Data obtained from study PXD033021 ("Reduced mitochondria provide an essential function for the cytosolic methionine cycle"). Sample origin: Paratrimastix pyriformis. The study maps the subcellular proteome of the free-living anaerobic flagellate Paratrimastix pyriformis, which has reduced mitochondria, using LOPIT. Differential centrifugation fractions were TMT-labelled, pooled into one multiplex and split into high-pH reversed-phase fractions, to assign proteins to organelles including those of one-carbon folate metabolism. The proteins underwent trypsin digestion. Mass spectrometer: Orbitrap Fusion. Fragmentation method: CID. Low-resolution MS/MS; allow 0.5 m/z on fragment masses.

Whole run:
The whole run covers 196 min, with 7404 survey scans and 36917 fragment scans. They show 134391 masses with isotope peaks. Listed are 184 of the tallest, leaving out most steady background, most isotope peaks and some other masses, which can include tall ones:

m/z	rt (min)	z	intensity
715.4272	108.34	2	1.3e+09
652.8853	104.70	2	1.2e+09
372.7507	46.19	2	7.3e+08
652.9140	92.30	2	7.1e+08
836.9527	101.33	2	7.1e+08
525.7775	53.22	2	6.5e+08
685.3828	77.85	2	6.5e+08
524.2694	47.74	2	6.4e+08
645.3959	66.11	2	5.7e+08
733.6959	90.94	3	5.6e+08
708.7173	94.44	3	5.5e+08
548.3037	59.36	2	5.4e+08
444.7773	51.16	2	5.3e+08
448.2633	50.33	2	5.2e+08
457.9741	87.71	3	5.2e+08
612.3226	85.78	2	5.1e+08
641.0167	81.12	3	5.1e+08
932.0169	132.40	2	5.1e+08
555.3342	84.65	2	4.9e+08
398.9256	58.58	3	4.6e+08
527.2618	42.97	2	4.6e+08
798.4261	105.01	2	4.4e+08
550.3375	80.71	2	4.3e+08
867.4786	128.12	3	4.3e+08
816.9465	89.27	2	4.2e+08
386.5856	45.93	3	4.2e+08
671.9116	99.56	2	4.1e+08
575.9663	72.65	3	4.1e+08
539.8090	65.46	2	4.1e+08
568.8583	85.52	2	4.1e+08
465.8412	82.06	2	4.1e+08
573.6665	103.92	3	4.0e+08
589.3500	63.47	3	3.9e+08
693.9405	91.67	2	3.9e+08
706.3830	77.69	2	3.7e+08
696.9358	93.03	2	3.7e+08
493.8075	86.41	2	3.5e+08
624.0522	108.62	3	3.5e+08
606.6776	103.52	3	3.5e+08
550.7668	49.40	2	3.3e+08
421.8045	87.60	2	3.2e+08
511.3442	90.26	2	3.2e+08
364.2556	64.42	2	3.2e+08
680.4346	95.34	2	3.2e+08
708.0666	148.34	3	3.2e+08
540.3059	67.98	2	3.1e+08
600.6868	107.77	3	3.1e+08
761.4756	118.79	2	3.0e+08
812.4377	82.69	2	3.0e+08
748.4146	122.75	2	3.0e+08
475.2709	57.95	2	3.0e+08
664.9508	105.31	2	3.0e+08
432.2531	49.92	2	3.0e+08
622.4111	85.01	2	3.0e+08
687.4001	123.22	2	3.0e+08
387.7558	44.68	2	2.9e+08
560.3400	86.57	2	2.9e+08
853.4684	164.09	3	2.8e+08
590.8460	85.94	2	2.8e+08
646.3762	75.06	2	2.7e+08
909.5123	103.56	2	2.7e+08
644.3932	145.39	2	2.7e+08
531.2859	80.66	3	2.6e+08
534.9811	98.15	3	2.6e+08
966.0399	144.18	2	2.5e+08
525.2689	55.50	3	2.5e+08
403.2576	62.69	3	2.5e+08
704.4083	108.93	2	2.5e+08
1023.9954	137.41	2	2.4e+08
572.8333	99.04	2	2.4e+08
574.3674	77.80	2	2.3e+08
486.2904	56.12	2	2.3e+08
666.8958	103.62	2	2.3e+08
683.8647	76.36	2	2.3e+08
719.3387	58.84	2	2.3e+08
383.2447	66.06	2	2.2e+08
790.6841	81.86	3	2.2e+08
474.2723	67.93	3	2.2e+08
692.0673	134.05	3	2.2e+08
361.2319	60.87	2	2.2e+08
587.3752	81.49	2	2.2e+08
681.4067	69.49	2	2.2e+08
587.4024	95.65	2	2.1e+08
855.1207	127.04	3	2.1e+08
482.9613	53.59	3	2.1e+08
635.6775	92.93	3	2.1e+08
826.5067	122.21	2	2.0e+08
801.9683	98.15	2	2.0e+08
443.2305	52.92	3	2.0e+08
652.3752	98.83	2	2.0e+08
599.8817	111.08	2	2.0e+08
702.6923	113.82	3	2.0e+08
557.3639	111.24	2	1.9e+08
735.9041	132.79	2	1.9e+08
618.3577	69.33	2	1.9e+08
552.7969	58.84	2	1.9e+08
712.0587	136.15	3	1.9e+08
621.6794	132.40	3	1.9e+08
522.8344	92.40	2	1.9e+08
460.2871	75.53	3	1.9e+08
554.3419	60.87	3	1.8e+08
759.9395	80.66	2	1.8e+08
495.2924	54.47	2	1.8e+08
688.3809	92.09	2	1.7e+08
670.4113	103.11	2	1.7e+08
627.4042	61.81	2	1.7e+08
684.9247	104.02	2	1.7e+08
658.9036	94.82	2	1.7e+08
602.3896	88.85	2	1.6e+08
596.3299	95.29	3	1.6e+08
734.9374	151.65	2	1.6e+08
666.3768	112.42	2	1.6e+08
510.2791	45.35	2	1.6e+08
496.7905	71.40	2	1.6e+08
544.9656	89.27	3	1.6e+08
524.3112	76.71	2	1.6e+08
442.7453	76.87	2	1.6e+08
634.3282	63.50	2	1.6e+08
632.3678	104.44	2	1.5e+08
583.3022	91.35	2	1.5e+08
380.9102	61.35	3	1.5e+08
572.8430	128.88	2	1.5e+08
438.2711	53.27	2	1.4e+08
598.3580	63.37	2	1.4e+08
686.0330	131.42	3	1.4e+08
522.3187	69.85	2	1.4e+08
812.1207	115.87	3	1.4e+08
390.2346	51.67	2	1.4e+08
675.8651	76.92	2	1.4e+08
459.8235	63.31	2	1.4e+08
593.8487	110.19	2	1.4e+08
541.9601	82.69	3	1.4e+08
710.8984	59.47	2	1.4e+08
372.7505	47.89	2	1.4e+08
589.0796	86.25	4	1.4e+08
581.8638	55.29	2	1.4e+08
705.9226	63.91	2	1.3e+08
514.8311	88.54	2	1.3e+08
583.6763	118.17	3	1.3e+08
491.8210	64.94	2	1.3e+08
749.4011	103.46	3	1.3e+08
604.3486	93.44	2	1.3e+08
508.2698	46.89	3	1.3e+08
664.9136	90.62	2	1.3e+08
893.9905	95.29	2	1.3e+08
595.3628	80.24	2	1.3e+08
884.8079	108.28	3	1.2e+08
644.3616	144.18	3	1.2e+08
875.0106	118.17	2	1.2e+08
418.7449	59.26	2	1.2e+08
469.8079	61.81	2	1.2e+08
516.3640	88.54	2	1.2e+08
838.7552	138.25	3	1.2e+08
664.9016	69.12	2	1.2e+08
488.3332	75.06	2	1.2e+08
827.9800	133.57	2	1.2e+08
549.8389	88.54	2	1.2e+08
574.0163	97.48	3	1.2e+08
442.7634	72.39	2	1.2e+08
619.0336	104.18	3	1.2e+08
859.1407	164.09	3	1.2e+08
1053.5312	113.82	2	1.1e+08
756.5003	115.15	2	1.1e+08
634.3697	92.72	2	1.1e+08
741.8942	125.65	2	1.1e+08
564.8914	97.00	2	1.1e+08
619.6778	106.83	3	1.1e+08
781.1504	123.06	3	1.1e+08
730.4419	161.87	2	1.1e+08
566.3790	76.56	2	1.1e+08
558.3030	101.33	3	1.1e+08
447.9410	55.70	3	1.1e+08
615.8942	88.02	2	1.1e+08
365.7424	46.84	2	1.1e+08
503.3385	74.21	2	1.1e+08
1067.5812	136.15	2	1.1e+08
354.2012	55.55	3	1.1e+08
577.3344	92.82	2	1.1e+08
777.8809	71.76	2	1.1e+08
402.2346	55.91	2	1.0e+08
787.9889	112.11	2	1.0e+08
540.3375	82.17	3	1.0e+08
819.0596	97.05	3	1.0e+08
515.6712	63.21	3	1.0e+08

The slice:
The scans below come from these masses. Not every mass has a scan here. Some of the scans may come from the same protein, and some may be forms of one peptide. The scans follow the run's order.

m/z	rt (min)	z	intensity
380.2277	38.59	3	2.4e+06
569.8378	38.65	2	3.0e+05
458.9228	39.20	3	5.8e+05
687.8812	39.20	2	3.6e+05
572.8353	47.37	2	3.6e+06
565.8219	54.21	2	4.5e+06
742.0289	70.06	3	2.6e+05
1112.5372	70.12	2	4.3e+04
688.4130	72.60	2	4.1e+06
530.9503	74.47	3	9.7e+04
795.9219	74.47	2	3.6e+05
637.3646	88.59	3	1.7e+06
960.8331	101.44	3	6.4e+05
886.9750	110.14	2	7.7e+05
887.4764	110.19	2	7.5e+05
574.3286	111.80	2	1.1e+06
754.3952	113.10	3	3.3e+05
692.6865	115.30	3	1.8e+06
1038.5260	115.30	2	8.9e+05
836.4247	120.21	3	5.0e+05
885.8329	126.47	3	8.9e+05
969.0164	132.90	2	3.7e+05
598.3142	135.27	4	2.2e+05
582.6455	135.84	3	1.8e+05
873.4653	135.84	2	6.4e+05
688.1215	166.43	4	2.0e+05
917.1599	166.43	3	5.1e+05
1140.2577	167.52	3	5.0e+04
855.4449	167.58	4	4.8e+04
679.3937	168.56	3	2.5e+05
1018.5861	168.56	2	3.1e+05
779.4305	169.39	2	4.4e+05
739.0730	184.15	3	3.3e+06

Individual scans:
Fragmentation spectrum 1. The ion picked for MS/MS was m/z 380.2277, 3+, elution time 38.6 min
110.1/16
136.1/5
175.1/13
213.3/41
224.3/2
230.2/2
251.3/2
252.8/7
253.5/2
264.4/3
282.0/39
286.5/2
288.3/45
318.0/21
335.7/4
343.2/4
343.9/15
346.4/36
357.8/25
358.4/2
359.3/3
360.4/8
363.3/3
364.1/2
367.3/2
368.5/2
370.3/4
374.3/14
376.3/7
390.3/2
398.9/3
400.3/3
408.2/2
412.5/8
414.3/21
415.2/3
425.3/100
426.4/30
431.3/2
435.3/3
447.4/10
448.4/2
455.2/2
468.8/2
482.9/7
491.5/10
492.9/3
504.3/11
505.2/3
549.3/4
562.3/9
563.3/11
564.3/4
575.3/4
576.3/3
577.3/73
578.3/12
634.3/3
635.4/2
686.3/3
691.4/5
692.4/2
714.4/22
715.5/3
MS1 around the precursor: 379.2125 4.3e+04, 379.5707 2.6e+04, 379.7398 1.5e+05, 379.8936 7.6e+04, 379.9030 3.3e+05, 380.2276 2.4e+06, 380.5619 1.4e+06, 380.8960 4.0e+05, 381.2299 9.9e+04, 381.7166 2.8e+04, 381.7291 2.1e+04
Assignments: 175.1 y1 +R; 288.3 y2 +L; 425.3 y3 +H; 213.3 y3++; 562.3 y4 +H; 282.0 y4++; 363.3 y5++ +Y; 398.9 y6++ +A; 343.2 b1 +[TMT6plex]-L; 414.3 b2 +A; 577.3 b3 +Y; 714.4 b4 +H; 357.8 b4++; 482.9 b6++ +HL; 374.3 parent-H2O+++; 110.1 immonium H; 136.1 immonium Y; 415.2 b2 isotope; 578.3 b3 isotope; 715.5 b4 isotope
Putative peptide: [TMT6plex]-LAYHHLR 99%
Source protein: dihydropyrimidinase (PAPYR_3271, A0ABQ8UQ69)

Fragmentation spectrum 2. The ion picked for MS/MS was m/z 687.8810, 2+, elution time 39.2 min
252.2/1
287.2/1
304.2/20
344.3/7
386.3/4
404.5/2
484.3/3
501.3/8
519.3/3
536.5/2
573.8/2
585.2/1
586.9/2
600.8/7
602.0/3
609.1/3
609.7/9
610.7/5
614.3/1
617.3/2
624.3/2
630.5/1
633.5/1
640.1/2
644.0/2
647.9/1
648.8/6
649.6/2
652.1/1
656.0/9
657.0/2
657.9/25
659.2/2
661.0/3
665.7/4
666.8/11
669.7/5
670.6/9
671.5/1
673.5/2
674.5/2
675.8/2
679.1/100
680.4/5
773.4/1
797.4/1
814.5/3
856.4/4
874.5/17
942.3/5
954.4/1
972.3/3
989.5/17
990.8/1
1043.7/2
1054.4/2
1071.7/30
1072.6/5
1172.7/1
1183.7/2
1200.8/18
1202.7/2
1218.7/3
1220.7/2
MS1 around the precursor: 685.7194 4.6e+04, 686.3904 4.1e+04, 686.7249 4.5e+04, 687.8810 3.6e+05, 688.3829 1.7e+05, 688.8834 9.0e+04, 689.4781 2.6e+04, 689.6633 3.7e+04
Assignments: 304.2 y2 +ER; 874.5 y7; 989.5 y8 +D; 386.3 b1 +[TMT6plex]-R; 501.3 b2 +D; 814.5 b5 +TVI; 1071.7 b7 +QE; 1200.8 b8 +E; 856.4 y7-H2O; 484.3 b2-NH3; 1043.7 a7; 679.1 parent-H2O++; 1072.6 b7 isotope
Putative peptide: [TMT6plex]-RDTVIQEER 99%
Source protein: dihydropyrimidinase (PAPYR_3271, A0ABQ8UQ69)

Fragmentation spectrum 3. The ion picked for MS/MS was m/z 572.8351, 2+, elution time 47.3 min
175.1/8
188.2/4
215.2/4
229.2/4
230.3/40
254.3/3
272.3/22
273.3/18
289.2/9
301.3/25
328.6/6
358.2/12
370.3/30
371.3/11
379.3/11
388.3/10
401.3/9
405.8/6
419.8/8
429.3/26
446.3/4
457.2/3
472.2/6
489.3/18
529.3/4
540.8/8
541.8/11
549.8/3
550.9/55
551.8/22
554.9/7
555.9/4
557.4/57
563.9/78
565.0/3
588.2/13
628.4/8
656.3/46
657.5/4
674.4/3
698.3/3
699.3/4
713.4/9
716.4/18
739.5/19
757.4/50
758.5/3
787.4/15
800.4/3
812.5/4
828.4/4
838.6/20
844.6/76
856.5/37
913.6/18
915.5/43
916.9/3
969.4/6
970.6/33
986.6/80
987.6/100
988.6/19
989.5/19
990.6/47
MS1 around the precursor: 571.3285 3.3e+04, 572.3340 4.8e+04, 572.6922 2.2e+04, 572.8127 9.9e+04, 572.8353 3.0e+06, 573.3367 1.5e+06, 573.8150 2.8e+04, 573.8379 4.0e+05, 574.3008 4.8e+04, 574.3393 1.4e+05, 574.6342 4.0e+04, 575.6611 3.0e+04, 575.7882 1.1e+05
Assignments: 175.1 y1 +R; 289.2 y3 +GG; 388.3 y4 +V; 489.3 y5 +T; 588.2 y6 +V; 716.4 y7 +Q; 787.4 y8 +A; 844.6 y9 +G; 301.3 b1 +[TMT6plex]-A; 358.2 b2 +G; 429.3 b3 +A; 557.4 b4 +Q; 656.3 b5 +V; 757.4 b6 +T; 856.5 b7 +V; 913.6 b8 +G; 970.6 b9 +G; 215.2 y2-NH3; 272.3 y3-NH3; 370.3 y4-H2O; 472.2 y5-NH3; 698.3 y7-H2O; 699.3 y7-NH3; 739.5 b6-H2O; 838.6 b7-H2O; 401.3 a3; 529.3 a4; 563.9 parent-H2O++; 758.5 b6 isotope
Putative peptide: [TMT6plex]-AGAQVTVGGR 99%
Source protein: Zymogen granule membrane glycoprotein (PAPYR_1452, A0ABQ8UT05)

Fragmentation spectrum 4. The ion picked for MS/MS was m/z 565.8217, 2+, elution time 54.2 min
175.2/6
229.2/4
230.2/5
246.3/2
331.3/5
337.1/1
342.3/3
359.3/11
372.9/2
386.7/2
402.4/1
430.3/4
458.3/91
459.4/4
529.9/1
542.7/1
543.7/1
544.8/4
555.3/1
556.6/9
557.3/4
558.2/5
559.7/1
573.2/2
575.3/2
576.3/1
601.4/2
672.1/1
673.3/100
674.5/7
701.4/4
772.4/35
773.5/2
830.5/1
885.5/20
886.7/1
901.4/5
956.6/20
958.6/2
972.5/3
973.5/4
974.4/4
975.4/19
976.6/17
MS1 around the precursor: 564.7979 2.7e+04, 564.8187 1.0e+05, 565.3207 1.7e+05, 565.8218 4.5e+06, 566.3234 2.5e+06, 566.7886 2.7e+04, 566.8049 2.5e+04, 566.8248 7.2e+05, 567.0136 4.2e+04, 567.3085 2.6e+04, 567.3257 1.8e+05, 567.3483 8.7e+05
Assignments: 175.2 y1 +R; 458.3 y4 +VIA; 701.4 y6 +QD; 386.7 y7++ +A; 430.3 b2 +[TMT6plex]-EA; 558.2 b3 +Q; 673.3 b4 +D; 885.5 b6 +VI; 956.6 b7 +A; 229.2 y2-NH3; 331.3 a1; 359.3 y3 or b1; 772.4 y7 or b5; 556.6 parent-H2O++; 459.4 y4 isotope
Putative peptide: [TMT6plex]-EAQDVIAR 98%
Source protein: ATP-dependent RNA helicase TDRD9 (PAPYR_10848, A0ABQ8U524)

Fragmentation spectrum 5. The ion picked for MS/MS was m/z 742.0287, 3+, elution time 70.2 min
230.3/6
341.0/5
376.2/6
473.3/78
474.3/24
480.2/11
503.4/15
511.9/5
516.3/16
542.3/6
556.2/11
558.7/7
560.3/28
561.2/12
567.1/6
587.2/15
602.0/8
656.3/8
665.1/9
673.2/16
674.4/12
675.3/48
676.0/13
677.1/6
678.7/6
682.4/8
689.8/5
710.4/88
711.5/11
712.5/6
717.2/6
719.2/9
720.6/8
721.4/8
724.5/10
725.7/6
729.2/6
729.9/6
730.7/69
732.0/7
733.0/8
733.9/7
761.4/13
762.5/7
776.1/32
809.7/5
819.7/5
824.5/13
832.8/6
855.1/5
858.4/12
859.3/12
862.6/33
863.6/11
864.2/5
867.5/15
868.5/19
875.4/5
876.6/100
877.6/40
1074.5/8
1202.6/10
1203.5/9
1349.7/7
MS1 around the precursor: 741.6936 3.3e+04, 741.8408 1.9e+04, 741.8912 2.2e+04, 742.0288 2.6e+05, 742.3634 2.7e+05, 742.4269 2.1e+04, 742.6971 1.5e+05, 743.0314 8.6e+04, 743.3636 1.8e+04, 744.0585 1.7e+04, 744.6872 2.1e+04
Assignments: 376.2 y1 +K[TMT6plex]; 473.3 y2 +P; 560.3 y3 +S; 674.4 y4 +N; 761.4 y5 +S; 875.4 y6 +N; 511.9 y7++ +F; 855.1 y13++; 516.3 b4; 587.2 b5 +A; 480.2 b8++ +C[Carbamidomethyl]DP; 1074.5 b9 +D; 1202.6 b10 +Q; 602.0 b10++; 675.3 b11++ +F; 776.1 b13++ +NS; 832.8 b14++ +N; 876.6 b15++ +S; 542.3 y3-H2O; 656.3 y4-H2O; 858.4 y6-NH3; 867.5 b15-H2O++; 474.3 y2 isotope; 561.2 y3 isotope; 762.5 y5 isotope; 1203.5 b10 isotope
Putative peptide: [TMT6plex]-GSAAAC[Carbamidomethyl]DPDQFNSNSPK[TMT6plex] 99%
Source protein: Zymogen granule membrane glycoprotein (PAPYR_1452, A0ABQ8UT05)

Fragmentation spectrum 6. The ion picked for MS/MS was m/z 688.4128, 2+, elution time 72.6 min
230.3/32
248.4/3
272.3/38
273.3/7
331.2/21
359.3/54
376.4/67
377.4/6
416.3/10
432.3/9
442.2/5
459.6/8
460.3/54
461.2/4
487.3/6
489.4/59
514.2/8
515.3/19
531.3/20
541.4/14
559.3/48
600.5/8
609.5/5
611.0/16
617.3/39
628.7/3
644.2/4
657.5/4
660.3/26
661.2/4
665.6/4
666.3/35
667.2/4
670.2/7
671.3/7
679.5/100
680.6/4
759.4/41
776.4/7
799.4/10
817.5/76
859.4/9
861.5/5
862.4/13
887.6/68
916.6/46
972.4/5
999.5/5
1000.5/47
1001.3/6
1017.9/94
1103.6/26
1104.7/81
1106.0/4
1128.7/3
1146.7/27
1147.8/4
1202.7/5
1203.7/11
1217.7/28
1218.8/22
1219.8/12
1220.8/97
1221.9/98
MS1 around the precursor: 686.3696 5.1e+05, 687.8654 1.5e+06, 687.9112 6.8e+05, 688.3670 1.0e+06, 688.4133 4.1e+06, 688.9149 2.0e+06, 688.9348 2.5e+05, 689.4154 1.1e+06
Assignments: 376.4 y1 +K[TMT6plex]; 489.4 y2 +L; 617.3 y3 +Q; 817.5 y5 +EA; 916.6 y6 +V; 359.3 b1 +[TMT6plex]-E; 460.3 b2 +T; 559.3 b3 +V; 759.4 b5 +EA; 887.6 b6 +Q; 1000.5 b7 +L; 600.5 y3-NH3; 442.2 b2-H2O; 541.4 b3-H2O; 331.2 a1; 432.3 a2; 531.3 a3; 679.5 parent-H2O++; 377.4 y1 isotope; 461.2 b2 isotope; 1001.3 b7 isotope
Putative peptide: [TMT6plex]-ETVEAQLK[TMT6plex] 90%
Source protein: ATP-dependent RNA helicase TDRD9 (PAPYR_10848, A0ABQ8U524)

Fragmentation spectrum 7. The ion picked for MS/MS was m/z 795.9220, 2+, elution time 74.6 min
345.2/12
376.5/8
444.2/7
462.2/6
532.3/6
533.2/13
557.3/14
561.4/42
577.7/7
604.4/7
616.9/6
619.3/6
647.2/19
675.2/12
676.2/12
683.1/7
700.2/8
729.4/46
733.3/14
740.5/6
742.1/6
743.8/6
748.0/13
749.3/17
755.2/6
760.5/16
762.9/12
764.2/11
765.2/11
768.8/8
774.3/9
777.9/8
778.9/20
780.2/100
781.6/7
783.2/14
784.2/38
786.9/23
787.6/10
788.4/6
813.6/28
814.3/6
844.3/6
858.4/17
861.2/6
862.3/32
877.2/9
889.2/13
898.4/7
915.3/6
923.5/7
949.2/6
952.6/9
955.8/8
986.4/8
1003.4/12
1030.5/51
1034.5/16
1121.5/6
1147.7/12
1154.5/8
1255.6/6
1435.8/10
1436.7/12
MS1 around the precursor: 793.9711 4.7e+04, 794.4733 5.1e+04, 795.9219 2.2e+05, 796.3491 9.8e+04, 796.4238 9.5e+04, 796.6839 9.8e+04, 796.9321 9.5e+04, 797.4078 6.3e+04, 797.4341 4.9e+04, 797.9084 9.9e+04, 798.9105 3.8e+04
Assignments: 376.5 y1 +K[TMT6plex]; 561.4 y3 +GQ; 733.3 y5 +GD; 862.3 y6 +E; 1034.5 y8 +GD; 1147.7 y9 +L; 345.2 b1 +[TMT6plex]-D; 444.2 b2 +V; 557.3 b3 +L; 729.4 b5 +GD; 858.4 b6 +E; 915.3 b7 +G; 1030.5 b8 +D; 844.3 y6-H2O; 898.4 b7-NH3; 786.9 parent-H2O++
Putative peptide: [TMT6plex]-DVLGDEGDGQK[TMT6plex] 99%
Source protein: Calponin-homology (CH) domain-containing protein (PAPYR_1789, A0ABQ8URA5)

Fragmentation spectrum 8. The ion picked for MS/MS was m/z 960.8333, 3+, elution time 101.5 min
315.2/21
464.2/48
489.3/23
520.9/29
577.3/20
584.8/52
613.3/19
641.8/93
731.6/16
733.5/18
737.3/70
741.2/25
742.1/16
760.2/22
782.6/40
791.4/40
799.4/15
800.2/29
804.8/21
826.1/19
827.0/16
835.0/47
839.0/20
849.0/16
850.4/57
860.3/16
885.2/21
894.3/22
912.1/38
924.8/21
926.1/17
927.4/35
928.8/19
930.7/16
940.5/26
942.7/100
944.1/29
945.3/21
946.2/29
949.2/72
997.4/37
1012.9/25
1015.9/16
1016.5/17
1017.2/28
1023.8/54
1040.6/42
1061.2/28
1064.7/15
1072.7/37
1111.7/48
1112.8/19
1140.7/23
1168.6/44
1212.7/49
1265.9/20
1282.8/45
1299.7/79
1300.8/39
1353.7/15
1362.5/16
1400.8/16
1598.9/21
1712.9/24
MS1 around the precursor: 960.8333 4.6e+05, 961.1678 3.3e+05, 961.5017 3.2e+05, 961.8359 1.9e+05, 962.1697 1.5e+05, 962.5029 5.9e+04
Assignments: 577.3 y5; 737.3 y6 +C[Carbamidomethyl]; 850.4 y7 +I; 997.4 y8 +F; 1111.7 y9 +N; 1212.7 y10 +T; 1299.7 y11 +S; 1400.8 y12 +T; 1598.9 y14 +PT; 800.2 y14++; 1712.9 y16 +GG; 315.2 b3++ +[TMT6plex]-RNE; 799.4 b5 +VA; 927.4 b6 +Q; 464.2 b6++; 1040.6 b7 +L; 520.9 b7++; 1168.6 b8 +Q; 584.8 b8++; 613.3 b9++ +G; 1282.8 b10 +G; 641.8 b10++; 741.2 b12++ +PT; 791.4 b13++ +T; 835.0 b14++ +S; 942.7 b16++ +TN; 1015.9 b17++ +F; 1072.7 b18++ +I; 1353.7 b23++; 826.1 b14-H2O++; 1140.7 a8; 782.6 b13-H2O++ or b5-NH3; 1112.8 y9 isotope; 1300.8 y11 isotope
Putative peptide: [TMT6plex]-RNEVAQLQGGPTTSTNFIC[Carbamidomethyl]STLTR 99%
Source protein: Zymogen granule membrane glycoprotein (PAPYR_1452, A0ABQ8UT05)

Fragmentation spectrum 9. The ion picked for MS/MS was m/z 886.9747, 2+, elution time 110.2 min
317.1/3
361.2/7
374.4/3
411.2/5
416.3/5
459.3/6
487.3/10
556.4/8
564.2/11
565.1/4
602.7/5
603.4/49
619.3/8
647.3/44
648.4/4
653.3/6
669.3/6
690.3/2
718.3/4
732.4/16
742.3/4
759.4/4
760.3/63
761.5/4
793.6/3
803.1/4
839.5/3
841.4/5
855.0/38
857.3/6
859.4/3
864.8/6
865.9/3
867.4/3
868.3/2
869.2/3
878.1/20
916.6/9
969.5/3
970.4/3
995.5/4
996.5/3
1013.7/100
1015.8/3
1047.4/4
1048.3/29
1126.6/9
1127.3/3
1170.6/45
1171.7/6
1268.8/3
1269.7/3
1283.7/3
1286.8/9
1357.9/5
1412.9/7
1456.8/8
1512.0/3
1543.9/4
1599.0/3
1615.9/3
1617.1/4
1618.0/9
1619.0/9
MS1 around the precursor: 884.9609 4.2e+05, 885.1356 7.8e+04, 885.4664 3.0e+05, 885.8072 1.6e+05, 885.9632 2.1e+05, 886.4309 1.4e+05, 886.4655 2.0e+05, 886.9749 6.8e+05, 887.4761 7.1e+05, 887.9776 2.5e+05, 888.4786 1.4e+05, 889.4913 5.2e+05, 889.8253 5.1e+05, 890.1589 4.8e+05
Assignments: 361.2 y3 +VSR; 603.4 y5 +LE; 718.3 y6 +D; 916.6 y8 +PT; 1013.7 y9 +P; 1126.6 y10 +L; 564.2 y10++; 1286.8 y11 +C[Carbamidomethyl]; 1456.8 y13 +GL; 317.1 b1 +[TMT6plex]-S; 374.4 b2 +G; 487.3 b3 +L; 647.3 b4 +C[Carbamidomethyl]; 760.3 b5 +L; 1170.6 b9; 1283.7 b10 +L; 1512.0 b12 +EV; 995.5 y9-H2O; 839.5 b6-H2O; 619.3 a4; 732.4 a5; 878.1 parent-H2O++; 648.4 b4 isotope; 761.5 b5 isotope; 1171.7 b9 isotope
Putative peptide: [TMT6plex]-SGLC[Carbamidomethyl]LPPTDLEVSR 99%
Source protein: ATP-dependent RNA helicase TDRD9 (PAPYR_10848, A0ABQ8U524)

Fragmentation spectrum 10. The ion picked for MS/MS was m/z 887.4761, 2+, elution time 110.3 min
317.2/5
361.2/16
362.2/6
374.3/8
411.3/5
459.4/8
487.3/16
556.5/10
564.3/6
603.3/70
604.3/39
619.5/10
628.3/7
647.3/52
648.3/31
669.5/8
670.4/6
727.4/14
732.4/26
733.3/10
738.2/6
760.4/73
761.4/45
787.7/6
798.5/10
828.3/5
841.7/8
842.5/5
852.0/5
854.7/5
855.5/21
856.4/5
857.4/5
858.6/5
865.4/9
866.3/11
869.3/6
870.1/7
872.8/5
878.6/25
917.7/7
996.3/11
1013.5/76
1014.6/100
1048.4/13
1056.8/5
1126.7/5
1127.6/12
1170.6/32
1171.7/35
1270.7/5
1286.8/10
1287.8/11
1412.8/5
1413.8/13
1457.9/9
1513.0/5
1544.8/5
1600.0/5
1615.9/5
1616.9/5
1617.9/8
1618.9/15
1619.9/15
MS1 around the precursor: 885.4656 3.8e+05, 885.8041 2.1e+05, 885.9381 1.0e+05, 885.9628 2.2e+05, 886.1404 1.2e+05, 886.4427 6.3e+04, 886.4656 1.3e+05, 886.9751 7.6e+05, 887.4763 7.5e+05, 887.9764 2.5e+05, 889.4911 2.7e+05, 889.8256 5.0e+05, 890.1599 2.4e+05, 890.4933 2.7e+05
Assignments: 361.2 y3 +VSR; 603.3 y5 +LE; 1013.5 y9; 1126.7 y10 +L; 1286.8 y11 +C[Carbamidomethyl]; 317.2 b1 +[TMT6plex]-S; 374.3 b2 +G; 487.3 b3 +L; 647.3 b4 +C[Carbamidomethyl]; 760.4 b5 +L; 1170.6 b9; 1412.8 b11 +LE; 459.4 a3; 619.5 a4; 732.4 a5; 761.4 b5 isotope
Putative peptide: [TMT6plex]-SGLC[Carbamidomethyl]LPPTDLEVSR with an M+1 precursor 99%
Source protein: ATP-dependent RNA helicase TDRD9 (PAPYR_10848, A0ABQ8U524)

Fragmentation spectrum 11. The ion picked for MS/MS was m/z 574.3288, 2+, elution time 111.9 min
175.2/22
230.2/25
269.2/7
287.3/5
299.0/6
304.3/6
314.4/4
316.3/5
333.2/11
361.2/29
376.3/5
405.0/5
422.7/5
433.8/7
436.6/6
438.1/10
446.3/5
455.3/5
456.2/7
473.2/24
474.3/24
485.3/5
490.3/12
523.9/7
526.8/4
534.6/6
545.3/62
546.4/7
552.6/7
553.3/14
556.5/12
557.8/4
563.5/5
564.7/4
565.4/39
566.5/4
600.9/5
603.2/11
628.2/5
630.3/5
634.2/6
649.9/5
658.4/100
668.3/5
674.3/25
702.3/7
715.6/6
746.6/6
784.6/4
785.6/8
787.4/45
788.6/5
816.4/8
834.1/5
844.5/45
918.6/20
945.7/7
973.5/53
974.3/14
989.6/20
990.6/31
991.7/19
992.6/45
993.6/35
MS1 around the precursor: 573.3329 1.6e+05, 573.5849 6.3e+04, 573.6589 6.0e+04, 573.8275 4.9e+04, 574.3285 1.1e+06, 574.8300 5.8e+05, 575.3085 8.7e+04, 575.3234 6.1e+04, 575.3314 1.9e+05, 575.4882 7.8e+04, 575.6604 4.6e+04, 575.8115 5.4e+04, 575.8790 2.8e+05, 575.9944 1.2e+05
Assignments: 175.2 y1 +R; 304.3 y2 +E; 490.3 y3 +W; 674.3 y5 +AI; 787.4 y6 +L; 361.2 b1 +[TMT6plex]-M; 474.3 b2 +L; 545.3 b3 +A; 658.4 b4 +I; 844.5 b5 +W; 973.5 b6 +E; 473.2 y3-NH3; 456.2 b2-H2O; 333.2 a1; 446.3 a2; 565.4 parent-H2O++; 546.4 b3 isotope
Putative peptide: [TMT6plex]-MLAIWER 99%
Source protein: dihydropyrimidinase (PAPYR_3271, A0ABQ8UQ69)

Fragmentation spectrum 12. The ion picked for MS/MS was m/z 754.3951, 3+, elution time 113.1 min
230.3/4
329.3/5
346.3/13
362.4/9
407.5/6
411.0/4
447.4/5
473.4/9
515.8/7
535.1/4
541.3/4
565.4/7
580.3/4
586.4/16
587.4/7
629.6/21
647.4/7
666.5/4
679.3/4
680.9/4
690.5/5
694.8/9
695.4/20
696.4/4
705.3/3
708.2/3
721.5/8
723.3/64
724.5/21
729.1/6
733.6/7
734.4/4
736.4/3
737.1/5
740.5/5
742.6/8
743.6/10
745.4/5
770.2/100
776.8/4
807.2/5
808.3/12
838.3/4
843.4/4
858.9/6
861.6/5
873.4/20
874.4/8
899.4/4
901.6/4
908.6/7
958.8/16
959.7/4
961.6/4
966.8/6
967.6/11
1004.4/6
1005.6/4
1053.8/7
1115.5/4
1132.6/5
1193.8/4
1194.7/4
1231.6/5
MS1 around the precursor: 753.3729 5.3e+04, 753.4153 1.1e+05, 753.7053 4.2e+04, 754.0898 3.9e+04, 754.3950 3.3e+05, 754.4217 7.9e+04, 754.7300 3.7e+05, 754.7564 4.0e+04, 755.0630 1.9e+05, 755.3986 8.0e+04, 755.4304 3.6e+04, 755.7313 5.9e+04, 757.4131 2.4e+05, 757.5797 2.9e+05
Assignments: 346.3 y3 +GNR; 647.4 y5 +WN[Deamidated]; 873.4 y7 +PE; 1004.4 y8 +M; 1132.6 y9 +Q; 1231.6 y10 +V; 721.5 y12++ +PI; 770.2 y13++ +P; 473.4 b3 +[TMT6plex]-ATA; 586.4 b4 +L; 723.3 b5 +H; 362.4 b5++; 565.4 b9++; 629.6 b10++ +Q; 694.8 b11++ +M; 743.6 b12++ +P; 808.3 b13++ +E; 958.8 b15++ +WN[Deamidated]; 587.4 b4 isotope; 724.5 b5 isotope; 874.4 y7 isotope; 1005.6 y8 isotope
Putative peptide: [TMT6plex]-ATALHPPIVQMPEWN[Deamidated]GNR 98%
Source protein: Zymogen granule membrane glycoprotein (PAPYR_1452, A0ABQ8UT05)

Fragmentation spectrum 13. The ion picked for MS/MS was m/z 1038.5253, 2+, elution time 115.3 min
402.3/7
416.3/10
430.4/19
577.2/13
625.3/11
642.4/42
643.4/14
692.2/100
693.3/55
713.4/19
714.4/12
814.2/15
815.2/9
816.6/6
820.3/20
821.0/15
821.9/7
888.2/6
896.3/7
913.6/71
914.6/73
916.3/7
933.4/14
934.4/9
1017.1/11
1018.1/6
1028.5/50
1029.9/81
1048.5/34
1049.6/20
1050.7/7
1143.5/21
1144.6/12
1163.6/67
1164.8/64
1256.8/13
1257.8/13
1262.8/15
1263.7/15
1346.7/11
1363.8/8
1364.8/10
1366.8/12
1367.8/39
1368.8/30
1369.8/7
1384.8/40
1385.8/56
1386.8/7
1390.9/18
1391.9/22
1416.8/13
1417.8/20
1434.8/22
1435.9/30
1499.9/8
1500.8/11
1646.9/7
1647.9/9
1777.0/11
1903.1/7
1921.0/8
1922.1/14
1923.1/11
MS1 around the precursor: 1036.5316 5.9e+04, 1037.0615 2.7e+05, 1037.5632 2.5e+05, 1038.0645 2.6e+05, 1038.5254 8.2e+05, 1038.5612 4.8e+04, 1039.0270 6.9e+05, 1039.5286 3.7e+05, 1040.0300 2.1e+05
Assignments: 416.3 y3 +IQR; 642.4 y5 +PE; 713.4 y6 +A; 814.2 y7 +T; 913.6 y8 +V; 1028.5 y9 +D; 1143.5 y10 +D; 1256.8 y11 +L; 1384.8 y12 +Q; 1499.9 y13 +D; 1646.9 y14 +F; 430.4 b2 +[TMT6plex]-AE; 577.2 b3 +F; 692.2 b4 +D; 820.3 b5 +Q; 933.4 b6 +L; 1048.5 b7 +D; 1163.6 b8 +D; 1262.8 b9 +V; 1363.8 b10 +T; 1434.8 b11 +A; 625.3 y5-NH3; 1366.8 y12-H2O; 916.3 b6-NH3; 1346.7 b10-NH3; 1416.8 b11-H2O; 1417.8 b11-NH3; 402.3 a2; 1029.9 parent-H2O++; 643.4 y5 isotope; 693.3 b4 isotope; 815.2 y7 isotope; 934.4 b6 isotope; 1049.6 b7 isotope; 1144.6 y10 isotope; 1263.7 b9 isotope
Putative peptide: [TMT6plex]-AEFDQLDDVTAPEIQR 99%
Source protein: ATP-dependent RNA helicase TDRD9 (PAPYR_10848, A0ABQ8U524)

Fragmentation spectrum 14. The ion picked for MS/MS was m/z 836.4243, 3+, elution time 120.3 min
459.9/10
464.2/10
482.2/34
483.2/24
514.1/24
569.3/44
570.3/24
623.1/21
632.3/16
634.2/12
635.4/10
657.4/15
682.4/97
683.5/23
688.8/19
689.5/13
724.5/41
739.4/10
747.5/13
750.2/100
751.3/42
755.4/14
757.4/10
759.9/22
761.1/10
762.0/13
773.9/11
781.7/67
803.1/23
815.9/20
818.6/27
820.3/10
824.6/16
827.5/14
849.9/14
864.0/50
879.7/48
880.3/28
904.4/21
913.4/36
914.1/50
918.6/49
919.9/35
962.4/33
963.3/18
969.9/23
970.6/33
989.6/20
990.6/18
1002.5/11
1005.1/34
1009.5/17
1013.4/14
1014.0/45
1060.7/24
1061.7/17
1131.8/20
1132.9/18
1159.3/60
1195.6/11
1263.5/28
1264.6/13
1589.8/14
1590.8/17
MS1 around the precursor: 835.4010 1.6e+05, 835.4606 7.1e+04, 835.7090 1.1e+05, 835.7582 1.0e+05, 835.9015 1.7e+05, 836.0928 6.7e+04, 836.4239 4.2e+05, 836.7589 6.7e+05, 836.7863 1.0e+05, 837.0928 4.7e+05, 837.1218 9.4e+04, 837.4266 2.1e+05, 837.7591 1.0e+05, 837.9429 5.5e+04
Assignments: 569.3 y5; 682.4 y6 +L; 781.7 y7 +V; 918.6 y8 +H; 459.9 y8++; 989.6 y9 +A; 1131.8 y11 +AA; 623.1 y12++ +L; 773.9 y14++ +WD; 879.7 y16++ +PD; 962.4 b7; 1263.5 b9 +WD; 688.8 b10++ +L; 724.5 b11++ +A; 759.9 b12++ +A; 1589.8 b13 +A; 864.0 b14++ +H; 913.4 b15++ +V; 969.9 b16++ +L; 1013.4 b17++ +S; 464.2 y4-H2O; 904.4 b15-H2O++; 1060.7 y19++ or y10; 683.5 y6 isotope; 963.3 b7 isotope; 1132.9 y11 isotope; 1264.6 b9 isotope
Putative peptide: [TMT6plex]-SAC[Carbamidomethyl]SDPDWDLAAAHVLSPPLR 99%
Source protein: dihydropyrimidinase (PAPYR_3271, A0ABQ8UQ69)

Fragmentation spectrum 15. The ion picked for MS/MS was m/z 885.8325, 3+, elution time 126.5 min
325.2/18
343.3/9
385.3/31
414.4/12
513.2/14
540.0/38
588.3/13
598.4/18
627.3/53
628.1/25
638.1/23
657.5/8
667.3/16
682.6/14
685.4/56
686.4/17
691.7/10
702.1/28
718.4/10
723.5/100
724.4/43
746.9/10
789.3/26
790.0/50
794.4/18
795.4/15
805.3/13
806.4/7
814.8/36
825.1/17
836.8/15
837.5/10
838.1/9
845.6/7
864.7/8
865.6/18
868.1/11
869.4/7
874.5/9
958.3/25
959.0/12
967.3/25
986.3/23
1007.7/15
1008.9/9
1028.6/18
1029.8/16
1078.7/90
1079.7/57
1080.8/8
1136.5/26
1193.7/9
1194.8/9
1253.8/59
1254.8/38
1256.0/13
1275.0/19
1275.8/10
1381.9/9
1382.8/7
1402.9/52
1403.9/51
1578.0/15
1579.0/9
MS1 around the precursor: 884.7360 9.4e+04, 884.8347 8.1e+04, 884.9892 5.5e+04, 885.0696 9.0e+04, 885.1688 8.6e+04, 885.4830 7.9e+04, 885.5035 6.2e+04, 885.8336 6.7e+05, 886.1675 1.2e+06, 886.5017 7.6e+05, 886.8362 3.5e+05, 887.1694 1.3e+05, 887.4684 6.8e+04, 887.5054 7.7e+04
Assignments: 385.3 y3 +PIR; 513.2 y4 +Q; 723.5 y6 +PL; 794.4 y7 +A; 1028.6 y9 +FS; 1253.8 y12 +PGA; 627.3 y12++; 1381.9 y13 +Q; 691.7 y13++; 1578.0 y15 +PV; 825.1 y16++ +A; 986.3 y19++ +PPQ; 343.3 b1 +[TMT6plex]-I; 414.4 b2 +A; 598.4 b4 +PS; 685.4 b5 +S; 1007.7 b8 +PPQ; 1078.7 b9 +A; 540.0 b9++; 1275.0 b11 +PV; 638.1 b11++; 1402.9 b12 +Q; 702.1 b12++; 814.8 b15++ +PGA; 967.3 b18++ +FSA; 1136.5 b21++ +PLQ; 682.6 y13-H2O++; 958.3 b18-H2O++; 657.5 a5; 686.4 b5 isotope; 724.4 y6 isotope; 1008.9 b8 isotope; 1079.7 b9 isotope; 1254.8 y12 isotope; 1275.8 b11 isotope; 1382.8 y13 isotope; 1403.9 b12 isotope; 1579.0 y15 isotope
Putative peptide: [TMT6plex]-IAPSSPPQAPVQPGAFSAPLQPIR 99%
Source protein: RNA-binding protein BRN1 (PAPYR_1690, A0ABQ8UYZ0)

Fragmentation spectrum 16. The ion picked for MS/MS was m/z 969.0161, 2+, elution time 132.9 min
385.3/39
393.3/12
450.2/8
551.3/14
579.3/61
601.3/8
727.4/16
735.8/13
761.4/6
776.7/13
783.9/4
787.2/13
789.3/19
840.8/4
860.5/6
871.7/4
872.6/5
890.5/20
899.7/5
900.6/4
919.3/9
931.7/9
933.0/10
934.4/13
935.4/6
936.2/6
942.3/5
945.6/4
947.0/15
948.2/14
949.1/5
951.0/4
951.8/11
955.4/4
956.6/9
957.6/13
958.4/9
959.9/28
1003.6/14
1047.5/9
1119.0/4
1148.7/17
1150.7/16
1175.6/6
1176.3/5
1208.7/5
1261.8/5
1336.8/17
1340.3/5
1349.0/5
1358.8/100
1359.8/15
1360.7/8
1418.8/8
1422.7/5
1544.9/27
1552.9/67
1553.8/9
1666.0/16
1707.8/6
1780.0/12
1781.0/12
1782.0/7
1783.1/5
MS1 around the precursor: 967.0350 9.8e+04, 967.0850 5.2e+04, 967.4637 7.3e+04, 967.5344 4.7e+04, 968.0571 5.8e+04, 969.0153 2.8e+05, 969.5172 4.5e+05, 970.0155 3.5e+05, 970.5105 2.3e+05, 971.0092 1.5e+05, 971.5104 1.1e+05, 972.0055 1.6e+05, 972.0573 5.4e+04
Assignments: 385.3 y3 +LPR; 601.3 y5 +TD; 787.2 y7 +GE; 934.4 y8 +F; 1047.5 y9 +L; 1148.7 y10 +T; 1261.8 y11 +I; 1358.8 y12 +P; 1544.9 y14 +GE; 393.3 b1 +[TMT6plex]-Y; 450.2 b2 +G; 579.3 b3 +E; 789.3 b5 +PI; 890.5 b6 +T; 1003.6 b7 +L; 1150.7 b8 +F; 1336.8 b10 +GE; 1552.9 b12 +TD; 1666.0 b13 +L; 872.6 b6-H2O; 551.3 a3; 761.4 a5; 959.9 parent-H2O++; 935.4 y8 isotope; 1359.8 y12 isotope; 1553.8 b12 isotope
Putative peptide: [TMT6plex]-YGEPITLFGETDLPR 99%
Source protein: Pre-mRNA-splicing factor 18 (PAPYR_2996, A0ABQ8UR24)

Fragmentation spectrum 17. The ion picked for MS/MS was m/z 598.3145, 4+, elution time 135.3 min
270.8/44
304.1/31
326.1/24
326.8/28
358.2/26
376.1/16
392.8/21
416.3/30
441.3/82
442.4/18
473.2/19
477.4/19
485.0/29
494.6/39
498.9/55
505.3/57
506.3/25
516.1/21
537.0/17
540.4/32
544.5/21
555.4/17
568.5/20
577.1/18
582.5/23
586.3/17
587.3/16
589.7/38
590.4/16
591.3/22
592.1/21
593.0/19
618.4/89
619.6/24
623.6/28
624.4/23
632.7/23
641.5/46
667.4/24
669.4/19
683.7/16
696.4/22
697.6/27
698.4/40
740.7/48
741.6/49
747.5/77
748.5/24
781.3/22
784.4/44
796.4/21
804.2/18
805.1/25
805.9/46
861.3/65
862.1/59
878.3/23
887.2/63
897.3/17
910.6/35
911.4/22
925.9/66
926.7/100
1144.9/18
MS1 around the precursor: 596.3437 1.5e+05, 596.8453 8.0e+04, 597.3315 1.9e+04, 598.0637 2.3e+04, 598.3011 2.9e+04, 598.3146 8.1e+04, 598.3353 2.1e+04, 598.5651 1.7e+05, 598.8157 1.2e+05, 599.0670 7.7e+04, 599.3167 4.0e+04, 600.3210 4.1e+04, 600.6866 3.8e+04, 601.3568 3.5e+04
Assignments: 304.1 y2 +ER; 441.3 y3 +H; 540.4 y4 +V; 270.8 y4++; 669.4 y5 +E; 784.4 y6 +D; 392.8 y6++; 897.3 y7 +I; 498.9 y8++ +V; 555.4 y9++ +I; 667.4 y11++ +SH; 740.7 y12++ +F; 494.6 y12+++; 887.2 y14++ +YE; 358.2 b1 +[TMT6plex]-Q; 505.3 b2 +F; 618.4 b3 +L; 910.6 b5 +YE; 641.5 b8++ +FSH; 747.5 b10++ +IV; 804.2 b11++ +I; 861.3 b12++ +D; 925.9 b13++ +E; 477.4 a2; 590.4 a3; 442.4 y3 isotope; 506.3 b2 isotope; 619.6 b3 isotope; 911.4 b5 isotope
Putative peptide: [TMT6plex]-QFLYEFSHIVIDEVHER 99%
Source protein: ATP-dependent RNA helicase TDRD9 (PAPYR_10848, A0ABQ8U524)

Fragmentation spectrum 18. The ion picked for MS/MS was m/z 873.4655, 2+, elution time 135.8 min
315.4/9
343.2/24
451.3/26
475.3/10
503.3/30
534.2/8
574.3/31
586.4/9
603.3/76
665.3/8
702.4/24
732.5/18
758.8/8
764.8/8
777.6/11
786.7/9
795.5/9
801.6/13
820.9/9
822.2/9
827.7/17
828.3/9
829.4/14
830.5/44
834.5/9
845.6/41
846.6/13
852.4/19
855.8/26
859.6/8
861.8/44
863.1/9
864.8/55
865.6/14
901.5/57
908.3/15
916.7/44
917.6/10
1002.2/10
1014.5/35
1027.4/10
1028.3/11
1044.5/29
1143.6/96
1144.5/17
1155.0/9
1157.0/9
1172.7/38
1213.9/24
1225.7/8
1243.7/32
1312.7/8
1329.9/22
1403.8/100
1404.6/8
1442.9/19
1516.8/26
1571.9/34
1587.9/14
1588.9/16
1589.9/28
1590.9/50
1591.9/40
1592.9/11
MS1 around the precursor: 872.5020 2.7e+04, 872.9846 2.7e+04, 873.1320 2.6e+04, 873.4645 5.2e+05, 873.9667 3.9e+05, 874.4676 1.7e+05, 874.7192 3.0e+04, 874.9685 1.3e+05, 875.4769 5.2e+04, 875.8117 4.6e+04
Assignments: 603.3 y4; 732.5 y5 +E; 845.6 y6 +L; 916.7 y7 +A; 1044.5 y8 +Q; 1172.7 y9 +Q; 1243.7 y10 +A; 1403.8 y11 +C[Carbamidomethyl]; 343.2 b1 +[TMT6plex]-L; 503.3 b2 +C[Carbamidomethyl]; 574.3 b3 +A; 702.4 b4 +Q; 830.5 b5 +Q; 901.5 b6 +A; 1014.5 b7 +L; 1143.6 b8 +E; 1329.9 b9 +W; 1442.9 b10 +L; 1571.9 b11 +E; 586.4 y4-NH3; 1225.7 y10-H2O; 1312.7 b9-NH3; 315.4 a1; 475.3 a2; 864.8 parent-H2O++; 846.6 y6 isotope; 917.6 y7 isotope; 1144.5 b8 isotope; 1404.6 y11 isotope
Putative peptide: [TMT6plex]-LC[Carbamidomethyl]AQQALEWLER 99%
Source protein: Ribosomal biogenesis protein LAS1L (PAPYR_1879, A0ABQ8URH3)

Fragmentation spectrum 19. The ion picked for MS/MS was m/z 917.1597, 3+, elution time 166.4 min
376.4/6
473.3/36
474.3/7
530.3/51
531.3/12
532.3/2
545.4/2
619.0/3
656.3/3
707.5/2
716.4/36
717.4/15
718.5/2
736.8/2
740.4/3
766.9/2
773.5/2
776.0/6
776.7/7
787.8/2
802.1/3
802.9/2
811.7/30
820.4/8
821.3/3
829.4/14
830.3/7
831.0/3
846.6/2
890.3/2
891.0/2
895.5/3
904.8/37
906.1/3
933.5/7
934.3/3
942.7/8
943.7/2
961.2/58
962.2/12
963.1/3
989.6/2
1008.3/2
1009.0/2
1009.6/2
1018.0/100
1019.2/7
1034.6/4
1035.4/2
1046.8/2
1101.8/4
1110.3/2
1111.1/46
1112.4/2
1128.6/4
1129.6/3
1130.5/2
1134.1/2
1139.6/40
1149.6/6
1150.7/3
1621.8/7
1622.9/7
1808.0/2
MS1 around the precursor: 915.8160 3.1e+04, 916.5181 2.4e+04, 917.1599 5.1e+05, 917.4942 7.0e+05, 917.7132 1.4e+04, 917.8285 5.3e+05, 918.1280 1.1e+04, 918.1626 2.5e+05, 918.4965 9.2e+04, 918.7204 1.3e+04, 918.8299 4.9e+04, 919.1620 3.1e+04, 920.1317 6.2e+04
Assignments: 376.4 y1 +K[TMT6plex]; 473.3 y2 +P; 530.3 y3 +G; 716.4 y4 +W; 829.4 y5 +I; 942.7 y6 +L; 1128.6 y7 +W; 707.5 b5; 820.4 b6 +I; 933.5 b7 +L; 1034.6 b8 +T; 1149.6 b9 +D; 619.0 b10++ +S; 740.4 b12++ +QD; 776.0 b13++ +A; 1621.8 b14 +A; 811.7 b14++; 1808.0 b15 +W; 904.8 b15++; 961.2 b16++ +L; 1018.0 b17++ +I; 766.9 b13-H2O++; 895.5 b15-H2O++; 474.3 y2 isotope; 531.3 y3 isotope; 717.4 y4 isotope; 821.3 b6 isotope; 830.3 y5 isotope; 943.7 y6 isotope; 1035.4 b8 isotope; 1150.7 b9 isotope; 1622.9 b14 isotope
Putative peptide: [TMT6plex]-AAGDYILTDSQDAAWLIWGPK[TMT6plex] 99%
Source protein: Zymogen granule membrane glycoprotein (PAPYR_1452, A0ABQ8UT05)

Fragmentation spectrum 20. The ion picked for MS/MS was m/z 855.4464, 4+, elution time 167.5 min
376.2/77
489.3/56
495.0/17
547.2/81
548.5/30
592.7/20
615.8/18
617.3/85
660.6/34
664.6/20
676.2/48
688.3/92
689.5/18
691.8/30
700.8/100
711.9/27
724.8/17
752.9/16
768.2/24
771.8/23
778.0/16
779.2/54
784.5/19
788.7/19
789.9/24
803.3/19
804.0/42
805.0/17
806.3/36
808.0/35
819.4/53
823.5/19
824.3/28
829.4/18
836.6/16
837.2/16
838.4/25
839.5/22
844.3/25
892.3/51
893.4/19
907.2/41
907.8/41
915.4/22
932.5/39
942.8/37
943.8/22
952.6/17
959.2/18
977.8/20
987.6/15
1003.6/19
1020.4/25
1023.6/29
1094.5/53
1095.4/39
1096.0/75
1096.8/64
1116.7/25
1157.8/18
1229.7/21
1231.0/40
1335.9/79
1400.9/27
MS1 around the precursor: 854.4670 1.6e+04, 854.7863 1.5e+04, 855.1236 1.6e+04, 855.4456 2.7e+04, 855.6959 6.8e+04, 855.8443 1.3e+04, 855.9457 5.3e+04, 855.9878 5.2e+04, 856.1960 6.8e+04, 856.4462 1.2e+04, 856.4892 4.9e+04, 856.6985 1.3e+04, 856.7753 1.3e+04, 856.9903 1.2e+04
Assignments: 376.2 y1 +K[TMT6plex]; 547.2 y3 +GN; 660.6 y4 +I; 788.7 y5 +Q; 711.9 y11++; 804.0 y13++ +AI; 1096.0 y19++; 824.3 b6; 987.6 b7 +Y; 1116.7 b8 +E; 1229.7 b9 +L; 907.2 b15++; 942.8 b16++ +A
Putative peptide: [TMT6plex]-GFGFVSYELPESAQAAIANMNGFQIGNK[TMT6plex] 90%
Source protein: RNA-binding protein BRN1 (PAPYR_1690, A0ABQ8UYZ0)

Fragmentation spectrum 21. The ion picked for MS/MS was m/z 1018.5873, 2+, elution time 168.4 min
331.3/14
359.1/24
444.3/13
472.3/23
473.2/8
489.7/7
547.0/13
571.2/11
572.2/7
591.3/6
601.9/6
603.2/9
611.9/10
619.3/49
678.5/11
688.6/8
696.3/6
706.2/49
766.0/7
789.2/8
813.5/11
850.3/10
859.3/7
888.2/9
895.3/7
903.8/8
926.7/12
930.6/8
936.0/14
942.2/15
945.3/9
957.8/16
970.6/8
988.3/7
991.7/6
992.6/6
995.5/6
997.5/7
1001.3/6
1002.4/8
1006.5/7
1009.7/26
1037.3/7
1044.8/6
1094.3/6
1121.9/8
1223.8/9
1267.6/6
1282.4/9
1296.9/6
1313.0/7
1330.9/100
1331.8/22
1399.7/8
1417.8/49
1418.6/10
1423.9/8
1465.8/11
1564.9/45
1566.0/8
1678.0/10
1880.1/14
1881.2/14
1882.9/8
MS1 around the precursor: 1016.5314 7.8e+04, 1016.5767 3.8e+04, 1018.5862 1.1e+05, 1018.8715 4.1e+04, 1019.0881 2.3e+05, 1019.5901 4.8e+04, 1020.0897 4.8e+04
Assignments: 813.5 y7; 926.7 y8 +I; 1330.9 y12; 1417.8 y13 +S; 1564.9 y14 +F; 1678.0 y15 +L; 359.1 b1 +[TMT6plex]-E; 619.3 b3 +LF; 706.2 b4 +S; 1223.8 b9; 1465.8 b11 +LE; 1399.7 y13-H2O; 688.6 b4-H2O; 1006.5 b7-NH3; 331.3 a1; 444.3 a2; 591.3 a3; 678.5 a4; 995.5 a7; 472.3 b2 or y4; 1009.7 parent-H2O++; 1331.8 y12 isotope; 1566.0 y14 isotope
Putative peptide: [TMT6plex]-ELFSPYGSILEVAILR 99%
Source protein: RNA-binding protein BRN1 (PAPYR_1690, A0ABQ8UYZ0)

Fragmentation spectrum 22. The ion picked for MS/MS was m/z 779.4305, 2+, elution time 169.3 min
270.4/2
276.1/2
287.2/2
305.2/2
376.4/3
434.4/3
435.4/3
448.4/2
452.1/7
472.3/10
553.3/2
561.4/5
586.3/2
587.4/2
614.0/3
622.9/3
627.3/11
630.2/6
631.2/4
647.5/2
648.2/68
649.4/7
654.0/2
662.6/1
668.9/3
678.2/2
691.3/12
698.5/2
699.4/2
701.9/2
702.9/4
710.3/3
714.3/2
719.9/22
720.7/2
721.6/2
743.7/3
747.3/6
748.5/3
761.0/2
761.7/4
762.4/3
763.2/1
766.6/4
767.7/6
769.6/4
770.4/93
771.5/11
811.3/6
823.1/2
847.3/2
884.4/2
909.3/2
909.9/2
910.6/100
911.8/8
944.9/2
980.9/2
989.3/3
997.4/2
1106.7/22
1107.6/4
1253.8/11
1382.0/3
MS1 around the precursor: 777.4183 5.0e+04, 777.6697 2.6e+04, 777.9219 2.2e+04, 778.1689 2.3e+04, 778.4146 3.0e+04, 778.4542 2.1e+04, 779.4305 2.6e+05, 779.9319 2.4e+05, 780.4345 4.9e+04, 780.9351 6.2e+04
Assignments: 305.2 y3 +QGT; 452.1 y4 +F; 648.2 y6 +PV; 747.3 y7 +V; 997.4 y9 +SY; 561.4 b3 +[TMT6plex]-AFL; 811.3 b5 +SY; 1106.7 b8 +VPV; 1253.8 b9 +F; 287.2 y3-H2O; 910.6 y8 or b6; 770.4 parent-H2O++; 649.4 y6 isotope; 1107.6 b8 isotope
Putative peptide: [TMT6plex]-AFLSYVPVFQGT 99%
Source protein: ATP-dependent RNA helicase TDRD9 (PAPYR_10848, A0ABQ8U524)

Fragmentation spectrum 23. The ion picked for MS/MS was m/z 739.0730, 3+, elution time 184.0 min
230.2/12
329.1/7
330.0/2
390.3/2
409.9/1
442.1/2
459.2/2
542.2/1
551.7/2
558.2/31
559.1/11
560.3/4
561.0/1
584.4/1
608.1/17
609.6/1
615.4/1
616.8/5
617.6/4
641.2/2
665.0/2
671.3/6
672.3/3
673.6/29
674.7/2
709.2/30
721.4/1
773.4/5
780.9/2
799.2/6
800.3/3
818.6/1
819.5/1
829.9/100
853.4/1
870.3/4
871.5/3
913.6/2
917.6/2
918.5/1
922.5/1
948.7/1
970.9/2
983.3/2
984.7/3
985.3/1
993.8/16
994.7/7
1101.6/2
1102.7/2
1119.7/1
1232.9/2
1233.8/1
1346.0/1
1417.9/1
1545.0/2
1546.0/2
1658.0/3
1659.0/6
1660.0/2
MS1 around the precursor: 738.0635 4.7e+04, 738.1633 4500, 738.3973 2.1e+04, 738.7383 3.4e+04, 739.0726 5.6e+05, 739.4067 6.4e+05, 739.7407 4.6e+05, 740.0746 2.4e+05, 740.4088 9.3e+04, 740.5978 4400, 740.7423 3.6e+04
Assignments: nothing assigned
Putative peptide: unknown

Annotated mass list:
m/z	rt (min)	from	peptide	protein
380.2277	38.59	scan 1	[TMT6plex]-LAYHHLR	dihydropyrimidinase (A0ABQ8UQ69)
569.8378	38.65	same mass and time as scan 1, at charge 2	[TMT6plex]-LAYHHLR	dihydropyrimidinase (A0ABQ8UQ69)
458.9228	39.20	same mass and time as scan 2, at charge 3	[TMT6plex]-RDTVIQEER	dihydropyrimidinase (A0ABQ8UQ69)
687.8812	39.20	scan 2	[TMT6plex]-RDTVIQEER	dihydropyrimidinase (A0ABQ8UQ69)
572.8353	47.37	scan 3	[TMT6plex]-AGAQVTVGGR	Zymogen granule membrane glycoprotein (A0ABQ8UT05)
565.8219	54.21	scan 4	[TMT6plex]-EAQDVIAR	ATP-dependent RNA helicase TDRD9 (A0ABQ8U524)
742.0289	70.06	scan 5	[TMT6plex]-GSAAAC[Carbamidomethyl]DPDQFNSNSPK[TMT6plex]	Zymogen granule membrane glycoprotein (A0ABQ8UT05)
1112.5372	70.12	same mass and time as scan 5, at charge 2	[TMT6plex]-GSAAAC[Carbamidomethyl]DPDQFNSNSPK[TMT6plex]	Zymogen granule membrane glycoprotein (A0ABQ8UT05)
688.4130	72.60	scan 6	[TMT6plex]-ETVEAQLK[TMT6plex]	ATP-dependent RNA helicase TDRD9 (A0ABQ8U524)
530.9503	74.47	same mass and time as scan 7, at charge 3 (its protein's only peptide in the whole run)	[TMT6plex]-DVLGDEGDGQK[TMT6plex]	Calponin-homology (CH) domain-containing protein (A0ABQ8URA5) (rests on one peptide)
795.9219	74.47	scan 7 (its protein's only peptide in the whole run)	[TMT6plex]-DVLGDEGDGQK[TMT6plex]	Calponin-homology (CH) domain-containing protein (A0ABQ8URA5) (rests on one peptide)
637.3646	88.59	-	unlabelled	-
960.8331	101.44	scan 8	[TMT6plex]-RNEVAQLQGGPTTSTNFIC[Carbamidomethyl]STLTR	Zymogen granule membrane glycoprotein (A0ABQ8UT05)
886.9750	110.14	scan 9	[TMT6plex]-SGLC[Carbamidomethyl]LPPTDLEVSR	ATP-dependent RNA helicase TDRD9 (A0ABQ8U524)
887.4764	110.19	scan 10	[TMT6plex]-SGLC[Carbamidomethyl]LPPTDLEVSR with an M+1 precursor	ATP-dependent RNA helicase TDRD9 (A0ABQ8U524)
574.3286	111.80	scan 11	[TMT6plex]-MLAIWER	dihydropyrimidinase (A0ABQ8UQ69)
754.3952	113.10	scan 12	[TMT6plex]-ATALHPPIVQMPEWN[Deamidated]GNR	Zymogen granule membrane glycoprotein (A0ABQ8UT05)
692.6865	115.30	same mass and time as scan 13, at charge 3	[TMT6plex]-AEFDQLDDVTAPEIQR	ATP-dependent RNA helicase TDRD9 (A0ABQ8U524)
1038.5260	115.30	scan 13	[TMT6plex]-AEFDQLDDVTAPEIQR	ATP-dependent RNA helicase TDRD9 (A0ABQ8U524)
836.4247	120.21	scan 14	[TMT6plex]-SAC[Carbamidomethyl]SDPDWDLAAAHVLSPPLR	dihydropyrimidinase (A0ABQ8UQ69)
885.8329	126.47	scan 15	[TMT6plex]-IAPSSPPQAPVQPGAFSAPLQPIR	RNA-binding protein BRN1 (A0ABQ8UYZ0)
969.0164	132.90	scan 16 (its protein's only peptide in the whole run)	[TMT6plex]-YGEPITLFGETDLPR	Pre-mRNA-splicing factor 18 (A0ABQ8UR24) (rests on one peptide)
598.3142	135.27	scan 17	[TMT6plex]-QFLYEFSHIVIDEVHER	ATP-dependent RNA helicase TDRD9 (A0ABQ8U524)
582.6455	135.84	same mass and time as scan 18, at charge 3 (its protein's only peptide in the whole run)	[TMT6plex]-LC[Carbamidomethyl]AQQALEWLER	Ribosomal biogenesis protein LAS1L (A0ABQ8URH3) (rests on one peptide)
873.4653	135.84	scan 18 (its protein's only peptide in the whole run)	[TMT6plex]-LC[Carbamidomethyl]AQQALEWLER	Ribosomal biogenesis protein LAS1L (A0ABQ8URH3) (rests on one peptide)
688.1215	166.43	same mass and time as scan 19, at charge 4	[TMT6plex]-AAGDYILTDSQDAAWLIWGPK[TMT6plex]	Zymogen granule membrane glycoprotein (A0ABQ8UT05)
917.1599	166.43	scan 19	[TMT6plex]-AAGDYILTDSQDAAWLIWGPK[TMT6plex]	Zymogen granule membrane glycoprotein (A0ABQ8UT05)
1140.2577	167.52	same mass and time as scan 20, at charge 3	[TMT6plex]-GFGFVSYELPESAQAAIANMNGFQIGNK[TMT6plex]	RNA-binding protein BRN1 (A0ABQ8UYZ0)
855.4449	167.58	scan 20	[TMT6plex]-GFGFVSYELPESAQAAIANMNGFQIGNK[TMT6plex]	RNA-binding protein BRN1 (A0ABQ8UYZ0)
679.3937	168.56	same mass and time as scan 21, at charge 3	[TMT6plex]-ELFSPYGSILEVAILR	RNA-binding protein BRN1 (A0ABQ8UYZ0)
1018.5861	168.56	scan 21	[TMT6plex]-ELFSPYGSILEVAILR	RNA-binding protein BRN1 (A0ABQ8UYZ0)
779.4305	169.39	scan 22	[TMT6plex]-AFLSYVPVFQGT	ATP-dependent RNA helicase TDRD9 (A0ABQ8U524)
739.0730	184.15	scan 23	unlabelled	-

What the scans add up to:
- Scans 1, 2, 11 and 14: 4 peptides of dihydropyrimidinase (PAPYR_3271, A0ABQ8UQ69). These scans cover residues 327-347, 400-406, 490-496 and 523-531 of its 539 residues.
- Scans 3, 5, 8, 12 and 19: 5 peptides of Zymogen granule membrane glycoprotein (PAPYR_1452, A0ABQ8UT05). These scans cover residues 104-120, 221-238, 569-592, 862-882 and 2573-2582 of its 3103 residues.
- Scans 4, 6, 9, 10, 13, 17 and 22: 6 peptides of ATP-dependent RNA helicase TDRD9 (PAPYR_10848, A0ABQ8U524). These scans cover residues 140-147, 258-274, 610-625, 818-831, 1041-1052 and 1154-1161 of its 1284 residues.
- Scans 15, 20 and 21: 3 peptides of RNA-binding protein BRN1 (PAPYR_1690, A0ABQ8UYZ0). These scans cover residues 133-148, 302-325 and 379-406 of its 509 residues.